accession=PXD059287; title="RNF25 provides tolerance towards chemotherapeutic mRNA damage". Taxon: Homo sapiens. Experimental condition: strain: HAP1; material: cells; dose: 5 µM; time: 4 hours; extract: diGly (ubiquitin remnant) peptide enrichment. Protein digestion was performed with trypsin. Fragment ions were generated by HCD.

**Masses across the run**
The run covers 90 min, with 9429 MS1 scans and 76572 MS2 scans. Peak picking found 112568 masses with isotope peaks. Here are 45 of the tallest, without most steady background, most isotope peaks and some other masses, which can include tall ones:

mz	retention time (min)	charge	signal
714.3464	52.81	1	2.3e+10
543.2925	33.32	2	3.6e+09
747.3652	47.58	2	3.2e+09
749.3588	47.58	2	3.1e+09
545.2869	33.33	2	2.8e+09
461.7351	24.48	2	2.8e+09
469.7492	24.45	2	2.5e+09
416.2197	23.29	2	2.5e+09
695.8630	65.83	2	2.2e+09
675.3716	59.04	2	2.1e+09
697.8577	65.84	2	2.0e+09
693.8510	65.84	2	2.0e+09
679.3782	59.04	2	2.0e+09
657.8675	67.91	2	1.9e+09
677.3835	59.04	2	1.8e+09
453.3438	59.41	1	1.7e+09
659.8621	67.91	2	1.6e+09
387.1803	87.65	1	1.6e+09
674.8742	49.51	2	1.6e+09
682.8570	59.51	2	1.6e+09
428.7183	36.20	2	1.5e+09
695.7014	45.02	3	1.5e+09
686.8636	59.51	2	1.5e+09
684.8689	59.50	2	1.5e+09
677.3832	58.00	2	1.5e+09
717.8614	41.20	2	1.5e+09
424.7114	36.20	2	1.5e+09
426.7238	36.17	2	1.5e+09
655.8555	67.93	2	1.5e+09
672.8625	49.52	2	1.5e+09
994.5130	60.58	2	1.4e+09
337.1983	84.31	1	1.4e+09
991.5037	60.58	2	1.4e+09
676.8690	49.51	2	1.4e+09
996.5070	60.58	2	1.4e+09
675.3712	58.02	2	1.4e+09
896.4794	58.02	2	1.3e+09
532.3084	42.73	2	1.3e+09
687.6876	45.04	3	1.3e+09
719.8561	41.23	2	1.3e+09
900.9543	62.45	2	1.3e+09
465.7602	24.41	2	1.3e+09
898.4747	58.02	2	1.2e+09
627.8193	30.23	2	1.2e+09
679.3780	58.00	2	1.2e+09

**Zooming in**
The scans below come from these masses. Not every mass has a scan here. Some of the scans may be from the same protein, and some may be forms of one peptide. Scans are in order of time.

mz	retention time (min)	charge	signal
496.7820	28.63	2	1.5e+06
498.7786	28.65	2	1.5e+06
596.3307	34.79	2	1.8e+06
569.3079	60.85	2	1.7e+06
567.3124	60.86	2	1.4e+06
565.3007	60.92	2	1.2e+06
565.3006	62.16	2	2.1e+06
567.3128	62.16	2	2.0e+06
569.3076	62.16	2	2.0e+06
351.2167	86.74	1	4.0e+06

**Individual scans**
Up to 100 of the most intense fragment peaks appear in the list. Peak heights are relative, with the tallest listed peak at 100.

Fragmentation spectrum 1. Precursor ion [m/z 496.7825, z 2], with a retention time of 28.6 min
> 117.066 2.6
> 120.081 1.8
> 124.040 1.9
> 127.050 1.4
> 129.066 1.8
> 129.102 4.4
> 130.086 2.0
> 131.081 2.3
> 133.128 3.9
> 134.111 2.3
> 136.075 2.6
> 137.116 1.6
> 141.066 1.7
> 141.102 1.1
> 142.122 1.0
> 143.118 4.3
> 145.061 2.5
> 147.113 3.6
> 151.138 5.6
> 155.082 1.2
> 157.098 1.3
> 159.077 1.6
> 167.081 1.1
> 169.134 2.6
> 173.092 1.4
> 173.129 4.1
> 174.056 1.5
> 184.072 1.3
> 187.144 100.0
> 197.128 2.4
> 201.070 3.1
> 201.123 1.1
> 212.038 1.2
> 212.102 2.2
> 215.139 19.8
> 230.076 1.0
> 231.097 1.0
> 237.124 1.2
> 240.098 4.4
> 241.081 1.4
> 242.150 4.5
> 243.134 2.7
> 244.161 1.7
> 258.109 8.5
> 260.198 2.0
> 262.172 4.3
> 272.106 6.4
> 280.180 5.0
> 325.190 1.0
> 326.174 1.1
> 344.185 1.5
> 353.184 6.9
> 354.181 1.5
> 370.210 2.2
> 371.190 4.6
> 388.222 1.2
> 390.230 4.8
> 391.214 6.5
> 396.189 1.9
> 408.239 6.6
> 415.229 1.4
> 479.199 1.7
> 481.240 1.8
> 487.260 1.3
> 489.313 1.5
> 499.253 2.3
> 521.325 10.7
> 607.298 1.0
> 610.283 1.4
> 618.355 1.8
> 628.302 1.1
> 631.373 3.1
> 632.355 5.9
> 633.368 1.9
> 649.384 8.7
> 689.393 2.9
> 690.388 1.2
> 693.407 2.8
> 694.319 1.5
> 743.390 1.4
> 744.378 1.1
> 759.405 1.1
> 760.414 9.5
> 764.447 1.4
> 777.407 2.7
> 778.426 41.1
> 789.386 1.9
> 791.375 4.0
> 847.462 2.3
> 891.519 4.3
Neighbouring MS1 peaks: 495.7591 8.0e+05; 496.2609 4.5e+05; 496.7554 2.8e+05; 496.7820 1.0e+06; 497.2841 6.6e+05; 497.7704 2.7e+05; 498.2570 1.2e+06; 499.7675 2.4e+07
Likeliest peptide: TLEQLQEK[Label:2H(4)], probability 99%
Source protein: Peregrin (BRPF1, P55201)
Explained peaks: 133.128 = y1-H2O, 134.111 = y1-NH3, 151.138 = y1, 187.144 = a2, 197.128 = b2-H2O, 215.139 = b2, 240.098 = int. EQ-H2O, 242.150 = int. QL, 243.134 = int. LE, 258.109 = int. EQ, 262.172 = y2-H2O, 280.180 = y2, 325.190 = y5 2+, 326.174 = b3-H2O, 344.185 = b3, 353.184 = int. LEQ-H2O, 370.210 = int. QLQ, 371.190 = int. LEQ, 390.230 = y3-H2O, 391.214 = y3-NH3, 408.239 = y3, 499.253 = int. EQLQ, 521.325 = y4, 631.373 = y5-H2O, 632.355 = y5-NH3, 649.384 = y5, 760.414 = y6-H2O, 778.426 = y6, 891.519 = y7

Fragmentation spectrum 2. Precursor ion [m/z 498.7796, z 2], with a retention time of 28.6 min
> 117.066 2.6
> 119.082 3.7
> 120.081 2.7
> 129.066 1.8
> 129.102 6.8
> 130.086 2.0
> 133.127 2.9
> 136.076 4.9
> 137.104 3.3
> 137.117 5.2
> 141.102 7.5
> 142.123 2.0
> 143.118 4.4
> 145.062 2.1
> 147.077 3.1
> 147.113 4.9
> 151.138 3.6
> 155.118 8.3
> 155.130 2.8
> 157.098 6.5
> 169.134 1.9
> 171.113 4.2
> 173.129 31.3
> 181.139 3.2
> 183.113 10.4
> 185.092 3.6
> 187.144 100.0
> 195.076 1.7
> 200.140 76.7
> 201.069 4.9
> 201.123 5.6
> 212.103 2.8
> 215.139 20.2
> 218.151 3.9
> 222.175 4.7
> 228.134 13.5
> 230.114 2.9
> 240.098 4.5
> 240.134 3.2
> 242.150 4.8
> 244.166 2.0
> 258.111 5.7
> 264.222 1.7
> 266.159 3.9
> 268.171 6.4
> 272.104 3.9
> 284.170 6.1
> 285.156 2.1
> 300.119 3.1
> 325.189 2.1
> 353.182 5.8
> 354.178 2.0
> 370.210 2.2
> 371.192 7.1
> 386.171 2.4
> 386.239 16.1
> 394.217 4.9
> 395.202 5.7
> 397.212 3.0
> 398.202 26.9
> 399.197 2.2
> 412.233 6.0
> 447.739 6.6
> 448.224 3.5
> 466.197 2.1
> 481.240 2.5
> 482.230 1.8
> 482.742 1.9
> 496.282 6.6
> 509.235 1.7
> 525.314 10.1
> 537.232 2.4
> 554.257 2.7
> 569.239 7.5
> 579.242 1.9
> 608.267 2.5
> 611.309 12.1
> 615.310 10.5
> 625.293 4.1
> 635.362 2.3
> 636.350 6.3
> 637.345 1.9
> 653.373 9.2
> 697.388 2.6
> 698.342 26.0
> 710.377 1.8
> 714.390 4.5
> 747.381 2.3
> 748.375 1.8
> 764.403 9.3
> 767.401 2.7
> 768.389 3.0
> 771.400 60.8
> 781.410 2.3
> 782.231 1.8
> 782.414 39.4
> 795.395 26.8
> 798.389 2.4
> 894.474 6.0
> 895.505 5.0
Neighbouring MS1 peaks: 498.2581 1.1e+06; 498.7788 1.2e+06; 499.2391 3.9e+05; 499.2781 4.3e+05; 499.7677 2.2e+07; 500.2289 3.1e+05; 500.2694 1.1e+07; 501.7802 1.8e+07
Compared with scan 1, the neutral mass is about 3.99 Da heavier. Shared peaks include scan 1's b2. Shifted by that mass: that scan's y1 to 155.130, y2 to 284.170, y3 to 412.233, y4 to 525.314, y5 to 653.373.
Likeliest peptide: TLEQLQEK[Label:13C(6)15N(2)], probability 99%
Source protein: Peregrin (BRPF1, P55201)
Explained peaks: 137.117 = y1-H2O, 155.130 = y1, 187.144 = a2, 215.139 = b2, 266.159 = y2-H2O, 284.170 = y2, 353.182 = int. LEQ-H2O, 370.210 = int. QLQ, 371.192 = int. LEQ, 394.217 = y3-H2O, 395.202 = y3-NH3, 412.233 = y3, 525.314 = y4, 635.362 = y5-H2O, 636.350 = y5-NH3, 653.373 = y5, 764.403 = y6-H2O, 782.414 = y6, 895.505 = y7

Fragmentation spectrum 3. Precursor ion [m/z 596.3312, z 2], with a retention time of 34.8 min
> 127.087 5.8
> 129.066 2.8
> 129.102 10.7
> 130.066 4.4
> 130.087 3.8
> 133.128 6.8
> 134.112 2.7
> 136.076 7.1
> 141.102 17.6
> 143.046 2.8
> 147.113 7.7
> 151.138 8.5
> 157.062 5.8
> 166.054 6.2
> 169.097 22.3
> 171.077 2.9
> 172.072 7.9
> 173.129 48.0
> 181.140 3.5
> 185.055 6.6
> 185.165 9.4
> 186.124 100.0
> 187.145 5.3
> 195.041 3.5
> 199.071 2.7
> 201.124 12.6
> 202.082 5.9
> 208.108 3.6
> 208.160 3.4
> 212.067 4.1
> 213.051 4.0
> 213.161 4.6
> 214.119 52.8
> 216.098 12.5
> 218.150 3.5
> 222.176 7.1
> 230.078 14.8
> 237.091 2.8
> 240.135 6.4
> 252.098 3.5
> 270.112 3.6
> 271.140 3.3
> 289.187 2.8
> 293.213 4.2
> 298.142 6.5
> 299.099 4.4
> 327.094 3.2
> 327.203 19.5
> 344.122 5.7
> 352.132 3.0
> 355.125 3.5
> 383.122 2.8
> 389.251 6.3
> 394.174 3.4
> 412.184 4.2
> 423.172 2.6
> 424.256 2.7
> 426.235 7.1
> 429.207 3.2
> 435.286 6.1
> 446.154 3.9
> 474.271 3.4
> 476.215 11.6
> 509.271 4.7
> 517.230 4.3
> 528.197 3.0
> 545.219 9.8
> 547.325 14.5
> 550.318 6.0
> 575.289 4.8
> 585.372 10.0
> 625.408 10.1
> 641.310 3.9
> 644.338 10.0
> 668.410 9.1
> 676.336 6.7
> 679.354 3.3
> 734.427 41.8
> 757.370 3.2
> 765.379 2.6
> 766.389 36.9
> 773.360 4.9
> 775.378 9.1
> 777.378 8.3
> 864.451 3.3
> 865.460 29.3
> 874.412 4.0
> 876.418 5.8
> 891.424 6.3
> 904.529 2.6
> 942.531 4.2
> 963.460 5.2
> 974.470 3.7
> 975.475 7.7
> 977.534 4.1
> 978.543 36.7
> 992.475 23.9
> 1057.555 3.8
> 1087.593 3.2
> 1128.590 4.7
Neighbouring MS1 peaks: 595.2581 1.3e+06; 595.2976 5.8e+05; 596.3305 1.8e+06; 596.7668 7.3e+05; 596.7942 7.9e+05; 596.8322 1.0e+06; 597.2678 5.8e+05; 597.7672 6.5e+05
Likeliest peptide: NVLVSEDNVAK[Label:2H(4)], probability 99%
Source protein: Tyrosine-protein kinase CSK (CSK, P41240)
Explained peaks: 133.128 = y1-H2O, 134.112 = y1-NH3, 151.138 = y1, 186.124 = a2, 214.119 = b2, 222.176 = y2, 327.203 = b3, 435.286 = y4, 446.154 = int. SEDN, 550.318 = y5, 679.354 = y6, 757.370 = b7, 766.389 = y7, 865.460 = y8, 978.543 = y9

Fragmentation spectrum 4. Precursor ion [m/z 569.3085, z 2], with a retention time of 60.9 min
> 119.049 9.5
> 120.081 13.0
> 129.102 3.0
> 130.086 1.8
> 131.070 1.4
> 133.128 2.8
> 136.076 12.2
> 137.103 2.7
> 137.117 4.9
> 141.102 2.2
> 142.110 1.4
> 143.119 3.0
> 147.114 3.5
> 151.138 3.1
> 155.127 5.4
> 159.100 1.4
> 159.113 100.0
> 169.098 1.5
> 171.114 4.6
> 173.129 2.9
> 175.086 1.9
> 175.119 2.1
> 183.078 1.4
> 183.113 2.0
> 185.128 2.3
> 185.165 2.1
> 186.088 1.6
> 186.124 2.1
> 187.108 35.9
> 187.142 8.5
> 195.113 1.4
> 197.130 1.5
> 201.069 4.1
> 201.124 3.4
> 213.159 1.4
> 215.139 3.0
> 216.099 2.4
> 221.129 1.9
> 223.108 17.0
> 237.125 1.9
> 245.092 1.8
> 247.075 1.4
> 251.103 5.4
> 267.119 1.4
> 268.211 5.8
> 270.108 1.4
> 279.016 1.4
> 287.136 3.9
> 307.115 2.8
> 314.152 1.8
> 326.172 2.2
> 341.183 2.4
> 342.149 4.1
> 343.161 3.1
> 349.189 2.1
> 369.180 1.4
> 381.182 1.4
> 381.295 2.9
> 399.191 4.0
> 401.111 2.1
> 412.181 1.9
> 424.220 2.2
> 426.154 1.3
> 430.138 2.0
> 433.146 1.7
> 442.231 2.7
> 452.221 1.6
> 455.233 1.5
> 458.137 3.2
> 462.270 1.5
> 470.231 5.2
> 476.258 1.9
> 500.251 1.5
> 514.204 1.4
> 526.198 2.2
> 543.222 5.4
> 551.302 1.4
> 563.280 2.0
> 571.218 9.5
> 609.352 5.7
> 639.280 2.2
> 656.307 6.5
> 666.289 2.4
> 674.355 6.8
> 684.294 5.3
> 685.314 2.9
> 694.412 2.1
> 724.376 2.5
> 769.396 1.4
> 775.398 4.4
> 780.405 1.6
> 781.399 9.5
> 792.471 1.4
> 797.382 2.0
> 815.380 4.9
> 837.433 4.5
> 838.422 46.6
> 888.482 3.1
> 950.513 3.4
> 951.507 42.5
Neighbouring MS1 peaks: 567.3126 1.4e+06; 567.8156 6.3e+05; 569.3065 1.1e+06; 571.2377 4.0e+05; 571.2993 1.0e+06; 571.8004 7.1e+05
Likeliest peptide: SVLGGDC[+125.0477]LLK[+8.0142], probability 90%
Source protein: Tyrosine-protein kinase CSK (CSK, P41240)
Explained peaks: 137.117 = y1-H2O, 143.119 = int. LG-CO, 155.127 = y1, 159.113 = a2, 169.098 = b2-H2O, 171.114 = int. LG, 185.165 = int. VL-CO, 187.108 = b2, 213.159 = int. VL, 268.211 = y2, 314.152 = int. C[+125.0477]L-CO, 342.149 = int. C[+125.0477]L, 343.161 = int. LGGD, 381.295 = y3, 401.111 = int. GDC[+125.0477], 455.233 = int. C[+125.0477]LL, 458.137 = int. GGDC[+125.0477], 476.258 = y8 2+, 609.352 = y4, 724.376 = y5, 781.399 = y6, 838.422 = y7, 951.507 = y8

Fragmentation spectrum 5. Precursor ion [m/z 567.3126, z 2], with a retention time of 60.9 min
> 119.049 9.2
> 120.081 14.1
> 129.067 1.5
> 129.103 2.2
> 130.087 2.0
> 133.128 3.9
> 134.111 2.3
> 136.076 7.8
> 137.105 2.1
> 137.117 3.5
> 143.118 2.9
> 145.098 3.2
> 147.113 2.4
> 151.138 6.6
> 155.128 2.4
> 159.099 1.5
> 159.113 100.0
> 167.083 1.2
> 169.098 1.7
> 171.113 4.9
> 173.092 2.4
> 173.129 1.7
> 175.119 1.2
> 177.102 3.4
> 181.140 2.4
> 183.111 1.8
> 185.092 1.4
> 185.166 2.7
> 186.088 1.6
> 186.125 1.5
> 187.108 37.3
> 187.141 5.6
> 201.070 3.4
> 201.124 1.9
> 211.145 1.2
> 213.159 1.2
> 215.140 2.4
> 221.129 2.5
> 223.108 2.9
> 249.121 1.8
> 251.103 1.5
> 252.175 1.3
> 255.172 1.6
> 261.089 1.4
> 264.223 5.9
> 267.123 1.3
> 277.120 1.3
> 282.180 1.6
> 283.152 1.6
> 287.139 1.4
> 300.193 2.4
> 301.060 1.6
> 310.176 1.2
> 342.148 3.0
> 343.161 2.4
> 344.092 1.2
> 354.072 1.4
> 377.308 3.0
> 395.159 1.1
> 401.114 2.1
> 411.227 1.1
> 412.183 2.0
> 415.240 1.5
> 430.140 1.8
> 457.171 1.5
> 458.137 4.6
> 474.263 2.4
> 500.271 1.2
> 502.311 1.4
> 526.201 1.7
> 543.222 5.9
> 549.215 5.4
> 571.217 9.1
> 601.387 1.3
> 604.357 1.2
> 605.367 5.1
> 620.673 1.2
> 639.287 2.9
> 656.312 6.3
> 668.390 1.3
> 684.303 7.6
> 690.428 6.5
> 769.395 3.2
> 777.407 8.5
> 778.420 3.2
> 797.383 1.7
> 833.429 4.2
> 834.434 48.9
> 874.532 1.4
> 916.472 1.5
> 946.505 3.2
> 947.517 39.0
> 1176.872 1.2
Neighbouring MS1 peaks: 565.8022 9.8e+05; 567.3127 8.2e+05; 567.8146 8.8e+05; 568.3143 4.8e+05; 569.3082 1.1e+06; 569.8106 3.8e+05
Relative to scan 4, the neutral mass is about 3.99 Da lighter. Recurring here: scan 4's b2. Shifted by that mass: that scan's y1 to 151.138, y2 to 264.223, y3 to 377.308, y4 to 605.367, y6 to 777.407.
Likeliest peptide: SVLGGDC[+125.0477]LLK[+4.0251], probability 90%
Source protein: Tyrosine-protein kinase CSK (CSK, P41240)
Explained peaks: 133.128 = y1-H2O, 134.111 = y1-NH3, 143.118 = int. LG-CO, 151.138 = y1, 159.113 = a2, 169.098 = b2-H2O, 171.113 = int. LG, 185.166 = int. VL-CO, 187.108 = b2, 213.159 = int. VL, 264.223 = y2, 282.180 = b3-H2O, 300.193 = b3, 342.148 = int. C[+125.0477]L, 343.161 = int. LGGD, 344.092 = int. DC[+125.0477], 377.308 = y3, 401.114 = int. GDC[+125.0477], 458.137 = int. GGDC[+125.0477], 474.263 = y8 2+, 605.367 = y4, 777.407 = y6, 834.434 = y7, 947.517 = y8

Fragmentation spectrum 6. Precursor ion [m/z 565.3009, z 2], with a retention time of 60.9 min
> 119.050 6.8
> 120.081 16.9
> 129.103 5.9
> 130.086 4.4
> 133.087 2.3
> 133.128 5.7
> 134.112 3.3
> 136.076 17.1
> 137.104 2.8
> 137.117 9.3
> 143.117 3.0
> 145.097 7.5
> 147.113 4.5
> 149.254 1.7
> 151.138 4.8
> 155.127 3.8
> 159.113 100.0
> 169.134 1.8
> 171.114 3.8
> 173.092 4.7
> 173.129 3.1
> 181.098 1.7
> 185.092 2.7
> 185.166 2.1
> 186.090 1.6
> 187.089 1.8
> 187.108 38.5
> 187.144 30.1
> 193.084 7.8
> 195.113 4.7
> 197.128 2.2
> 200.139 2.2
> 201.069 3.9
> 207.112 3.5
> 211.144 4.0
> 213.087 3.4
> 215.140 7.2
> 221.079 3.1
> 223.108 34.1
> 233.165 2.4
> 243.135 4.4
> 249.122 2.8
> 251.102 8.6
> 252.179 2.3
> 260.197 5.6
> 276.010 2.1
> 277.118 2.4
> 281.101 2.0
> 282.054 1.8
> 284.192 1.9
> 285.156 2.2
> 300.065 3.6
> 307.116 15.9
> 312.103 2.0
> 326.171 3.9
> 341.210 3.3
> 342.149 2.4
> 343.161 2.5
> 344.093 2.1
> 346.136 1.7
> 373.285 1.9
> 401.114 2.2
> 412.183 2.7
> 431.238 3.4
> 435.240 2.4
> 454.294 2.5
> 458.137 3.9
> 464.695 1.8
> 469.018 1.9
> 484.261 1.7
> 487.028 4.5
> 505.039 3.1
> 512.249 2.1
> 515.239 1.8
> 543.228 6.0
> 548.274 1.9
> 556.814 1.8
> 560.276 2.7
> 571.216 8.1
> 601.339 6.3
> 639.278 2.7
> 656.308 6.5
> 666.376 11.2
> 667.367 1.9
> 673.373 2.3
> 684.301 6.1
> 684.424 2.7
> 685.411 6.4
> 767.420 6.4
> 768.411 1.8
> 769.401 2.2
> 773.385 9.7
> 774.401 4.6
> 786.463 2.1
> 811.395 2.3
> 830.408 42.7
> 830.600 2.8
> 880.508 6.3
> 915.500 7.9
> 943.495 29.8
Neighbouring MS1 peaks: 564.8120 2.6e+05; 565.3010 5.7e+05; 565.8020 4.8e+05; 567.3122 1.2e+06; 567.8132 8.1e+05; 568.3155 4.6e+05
Against scan 5, the neutral mass is about 4.02 Da lighter. Shared peaks include that scan's b2. Moved by the same mass: that scan's y1 to 147.113, y2 to 260.197, y3 to 373.285, y4 to 601.339, y6 to 773.385.
Likeliest peptide: SVLGGDC[+125.0477]LLK, probability 90%
Source protein: Tyrosine-protein kinase CSK (CSK, P41240)
Explained peaks: 129.103 = y1-H2O, 130.086 = y1-NH3, 147.113 = y1, 159.113 = a2, 187.108 = b2, 260.197 = y2, 343.161 = int. LGGD, 373.285 = y3, 401.114 = int. GDC[+125.0477], 458.137 = int. GGDC[+125.0477], 601.339 = y4, 773.385 = y6, 830.408 = y7, 943.495 = y8

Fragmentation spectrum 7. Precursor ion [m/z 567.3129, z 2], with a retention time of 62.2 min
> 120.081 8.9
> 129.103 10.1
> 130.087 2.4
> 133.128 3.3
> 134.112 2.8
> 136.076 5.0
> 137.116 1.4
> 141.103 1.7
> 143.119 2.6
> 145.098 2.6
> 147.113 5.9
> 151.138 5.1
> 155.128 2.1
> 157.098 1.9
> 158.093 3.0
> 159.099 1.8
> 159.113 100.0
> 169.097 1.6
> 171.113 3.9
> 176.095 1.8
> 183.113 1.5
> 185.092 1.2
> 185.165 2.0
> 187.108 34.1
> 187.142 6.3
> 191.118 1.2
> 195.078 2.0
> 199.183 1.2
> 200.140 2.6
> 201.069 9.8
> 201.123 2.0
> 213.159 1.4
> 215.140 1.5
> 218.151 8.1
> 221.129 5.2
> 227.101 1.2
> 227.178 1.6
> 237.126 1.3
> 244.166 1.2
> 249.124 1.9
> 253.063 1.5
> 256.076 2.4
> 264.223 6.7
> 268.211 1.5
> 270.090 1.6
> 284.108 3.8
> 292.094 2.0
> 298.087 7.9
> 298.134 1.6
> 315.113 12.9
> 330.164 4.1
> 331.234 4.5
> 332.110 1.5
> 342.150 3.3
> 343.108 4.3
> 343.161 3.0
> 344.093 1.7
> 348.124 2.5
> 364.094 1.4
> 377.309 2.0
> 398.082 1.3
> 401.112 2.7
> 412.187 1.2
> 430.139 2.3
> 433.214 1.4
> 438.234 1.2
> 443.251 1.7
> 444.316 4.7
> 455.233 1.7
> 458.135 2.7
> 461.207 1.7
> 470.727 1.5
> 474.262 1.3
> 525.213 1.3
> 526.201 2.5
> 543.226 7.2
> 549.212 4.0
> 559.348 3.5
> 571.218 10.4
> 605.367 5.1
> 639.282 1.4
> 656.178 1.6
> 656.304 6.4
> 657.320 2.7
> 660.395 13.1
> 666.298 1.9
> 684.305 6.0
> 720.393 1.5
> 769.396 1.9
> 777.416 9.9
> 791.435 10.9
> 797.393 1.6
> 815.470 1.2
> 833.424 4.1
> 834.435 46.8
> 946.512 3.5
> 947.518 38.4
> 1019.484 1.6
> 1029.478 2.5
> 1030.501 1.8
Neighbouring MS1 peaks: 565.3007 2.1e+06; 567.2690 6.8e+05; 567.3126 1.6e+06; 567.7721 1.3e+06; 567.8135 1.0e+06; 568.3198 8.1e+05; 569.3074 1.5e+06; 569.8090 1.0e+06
Same precursor as scan 5. The peaks in common include that scan's y1, y2, y3, y4, y6, y7, y8 and y8 2+.
Likeliest peptide: SVLGGDC[+125.0477]LLK[+4.0251], probability 90%
Source protein: Tyrosine-protein kinase CSK (CSK, P41240)
Explained peaks: 133.128 = y1-H2O, 134.112 = y1-NH3, 143.119 = int. LG-CO, 151.138 = y1, 159.113 = a2, 169.097 = b2-H2O, 171.113 = int. LG, 185.165 = int. VL-CO, 187.108 = b2, 199.183 = int. LL-CO, 213.159 = int. VL, 227.178 = int. LL, 264.223 = y2, 342.150 = int. C[+125.0477]L, 343.161 = int. LGGD, 344.093 = int. DC[+125.0477], 377.309 = y3, 401.112 = int. GDC[+125.0477], 455.233 = int. C[+125.0477]LL, 458.135 = int. GGDC[+125.0477], 474.262 = y8 2+, 605.367 = y4, 720.393 = y5, 777.416 = y6, 834.435 = y7, 947.518 = y8

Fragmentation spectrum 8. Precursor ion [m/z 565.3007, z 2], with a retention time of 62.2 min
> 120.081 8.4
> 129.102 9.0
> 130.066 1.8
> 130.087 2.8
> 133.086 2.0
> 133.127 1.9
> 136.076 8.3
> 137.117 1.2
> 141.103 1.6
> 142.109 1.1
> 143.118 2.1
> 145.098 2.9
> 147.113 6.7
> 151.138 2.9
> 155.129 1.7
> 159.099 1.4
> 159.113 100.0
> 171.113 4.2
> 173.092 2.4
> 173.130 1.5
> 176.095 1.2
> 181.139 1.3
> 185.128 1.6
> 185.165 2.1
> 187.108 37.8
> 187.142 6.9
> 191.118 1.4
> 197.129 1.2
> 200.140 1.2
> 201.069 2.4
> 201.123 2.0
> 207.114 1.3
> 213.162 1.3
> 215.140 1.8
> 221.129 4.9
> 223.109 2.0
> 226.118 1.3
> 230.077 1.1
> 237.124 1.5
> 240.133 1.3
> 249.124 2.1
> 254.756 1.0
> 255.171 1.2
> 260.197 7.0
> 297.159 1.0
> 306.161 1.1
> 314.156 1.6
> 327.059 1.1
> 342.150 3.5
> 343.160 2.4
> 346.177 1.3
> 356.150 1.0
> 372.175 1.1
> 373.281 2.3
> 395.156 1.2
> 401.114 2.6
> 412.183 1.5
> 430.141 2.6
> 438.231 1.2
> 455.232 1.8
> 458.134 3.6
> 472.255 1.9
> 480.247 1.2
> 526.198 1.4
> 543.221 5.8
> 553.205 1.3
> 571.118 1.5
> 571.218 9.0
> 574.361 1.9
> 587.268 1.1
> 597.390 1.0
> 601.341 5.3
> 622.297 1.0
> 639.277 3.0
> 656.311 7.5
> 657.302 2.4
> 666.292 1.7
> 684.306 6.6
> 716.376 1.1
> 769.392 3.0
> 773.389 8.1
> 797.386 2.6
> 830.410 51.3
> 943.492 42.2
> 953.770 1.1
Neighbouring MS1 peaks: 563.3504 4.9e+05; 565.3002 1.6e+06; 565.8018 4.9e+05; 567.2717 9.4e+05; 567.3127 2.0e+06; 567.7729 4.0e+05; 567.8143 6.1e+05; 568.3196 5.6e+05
The same precursor as scan 6. Recurring here: scan 6's b2, y1, y2, y3, y4, y6, y7 and y8.
Likeliest peptide: SVLGGDC[+125.0477]LLK, probability 90%
Source protein: Tyrosine-protein kinase CSK (CSK, P41240)
Explained peaks: 129.102 = y1-H2O, 130.087 = y1-NH3, 143.118 = int. LG-CO, 147.113 = y1, 159.113 = a2, 171.113 = int. LG, 185.165 = int. VL-CO, 187.108 = b2, 213.162 = int. VL, 230.077 = int. GGD, 260.197 = y2, 314.156 = int. C[+125.0477]L-CO, 342.150 = int. C[+125.0477]L, 343.160 = int. LGGD, 373.281 = y3, 401.114 = int. GDC[+125.0477], 455.232 = int. C[+125.0477]LL, 458.134 = int. GGDC[+125.0477], 472.255 = y8 2+, 601.341 = y4, 716.376 = y5, 773.389 = y6, 830.410 = y7, 943.492 = y8

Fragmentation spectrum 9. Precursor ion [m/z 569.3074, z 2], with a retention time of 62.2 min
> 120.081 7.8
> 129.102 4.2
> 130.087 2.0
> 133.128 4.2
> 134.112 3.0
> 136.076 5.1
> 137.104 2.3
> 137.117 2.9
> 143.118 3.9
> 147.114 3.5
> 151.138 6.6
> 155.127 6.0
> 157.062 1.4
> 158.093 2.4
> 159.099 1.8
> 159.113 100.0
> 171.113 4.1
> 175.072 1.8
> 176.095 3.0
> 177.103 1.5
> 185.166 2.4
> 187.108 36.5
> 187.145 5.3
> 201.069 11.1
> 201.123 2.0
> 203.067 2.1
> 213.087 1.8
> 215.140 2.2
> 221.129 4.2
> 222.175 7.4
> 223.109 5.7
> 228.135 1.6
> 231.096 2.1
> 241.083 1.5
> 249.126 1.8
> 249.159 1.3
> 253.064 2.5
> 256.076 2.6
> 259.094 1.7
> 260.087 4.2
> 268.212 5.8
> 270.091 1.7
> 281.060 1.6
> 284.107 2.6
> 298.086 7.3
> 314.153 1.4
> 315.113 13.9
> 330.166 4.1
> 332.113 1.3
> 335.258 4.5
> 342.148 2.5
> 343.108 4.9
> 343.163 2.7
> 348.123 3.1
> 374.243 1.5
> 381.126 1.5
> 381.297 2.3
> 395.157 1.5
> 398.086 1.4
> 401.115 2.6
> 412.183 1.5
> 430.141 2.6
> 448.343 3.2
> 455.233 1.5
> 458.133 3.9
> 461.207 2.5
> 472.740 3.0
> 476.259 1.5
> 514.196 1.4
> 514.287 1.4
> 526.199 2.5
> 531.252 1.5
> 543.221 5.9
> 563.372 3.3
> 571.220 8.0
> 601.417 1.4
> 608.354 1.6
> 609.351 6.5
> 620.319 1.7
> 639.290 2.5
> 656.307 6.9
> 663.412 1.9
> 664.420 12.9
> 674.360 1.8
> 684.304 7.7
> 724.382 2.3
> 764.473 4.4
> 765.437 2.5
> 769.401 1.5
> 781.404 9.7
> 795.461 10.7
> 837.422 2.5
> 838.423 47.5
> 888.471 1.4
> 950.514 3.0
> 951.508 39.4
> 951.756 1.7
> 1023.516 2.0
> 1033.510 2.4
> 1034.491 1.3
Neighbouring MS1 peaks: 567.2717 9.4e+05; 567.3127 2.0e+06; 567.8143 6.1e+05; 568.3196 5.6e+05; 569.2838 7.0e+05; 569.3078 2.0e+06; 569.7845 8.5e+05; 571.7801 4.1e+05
The same precursor as scan 4. Shared peaks include scan 4's y2, y3, y4, y5, y6, y7, y8 and y8 2+.
Likeliest peptide: SVLGGDC[+125.0477]LLK[+8.0142], probability 90%
Source protein: Tyrosine-protein kinase CSK (CSK, P41240)
Explained peaks: 137.117 = y1-H2O, 143.118 = int. LG-CO, 155.127 = y1, 159.113 = a2, 171.113 = int. LG, 187.108 = b2, 228.135 = int. LGG, 268.212 = y2, 314.153 = int. C[+125.0477]L-CO, 342.148 = int. C[+125.0477]L, 343.163 = int. LGGD, 381.297 = y3, 401.115 = int. GDC[+125.0477], 455.233 = int. C[+125.0477]LL, 458.133 = int. GGDC[+125.0477], 476.259 = y8 2+, 514.196 = int. GDC[+125.0477]L, 609.351 = y4, 724.382 = y5, 781.404 = y6, 838.423 = y7, 951.508 = y8

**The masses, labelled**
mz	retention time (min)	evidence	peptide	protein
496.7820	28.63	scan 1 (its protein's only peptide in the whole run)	TLEQLQEK[Label:2H(4)]	BRPF1 (rests on one peptide)
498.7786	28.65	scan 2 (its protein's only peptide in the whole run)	TLEQLQEK[Label:13C(6)15N(2)]	BRPF1 (rests on one peptide)
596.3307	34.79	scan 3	NVLVSEDNVAK[Label:2H(4)]	CSK
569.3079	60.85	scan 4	SVLGGDC[+125.0477]LLK[+8.0142]	CSK
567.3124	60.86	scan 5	SVLGGDC[+125.0477]LLK[+4.0251]	CSK
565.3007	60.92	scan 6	SVLGGDC[+125.0477]LLK	CSK
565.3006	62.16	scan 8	SVLGGDC[+125.0477]LLK	CSK
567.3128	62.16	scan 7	SVLGGDC[+125.0477]LLK[+4.0251]	CSK
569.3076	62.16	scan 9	SVLGGDC[+125.0477]LLK[+8.0142]	CSK
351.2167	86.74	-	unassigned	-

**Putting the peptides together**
- Scans 3, 4, 5, 6, 7, 8 and 9: 2 peptides of Tyrosine-protein kinase CSK (CSK, P41240). These scans cover residues 284-293 and 319-329 of its 450 residues.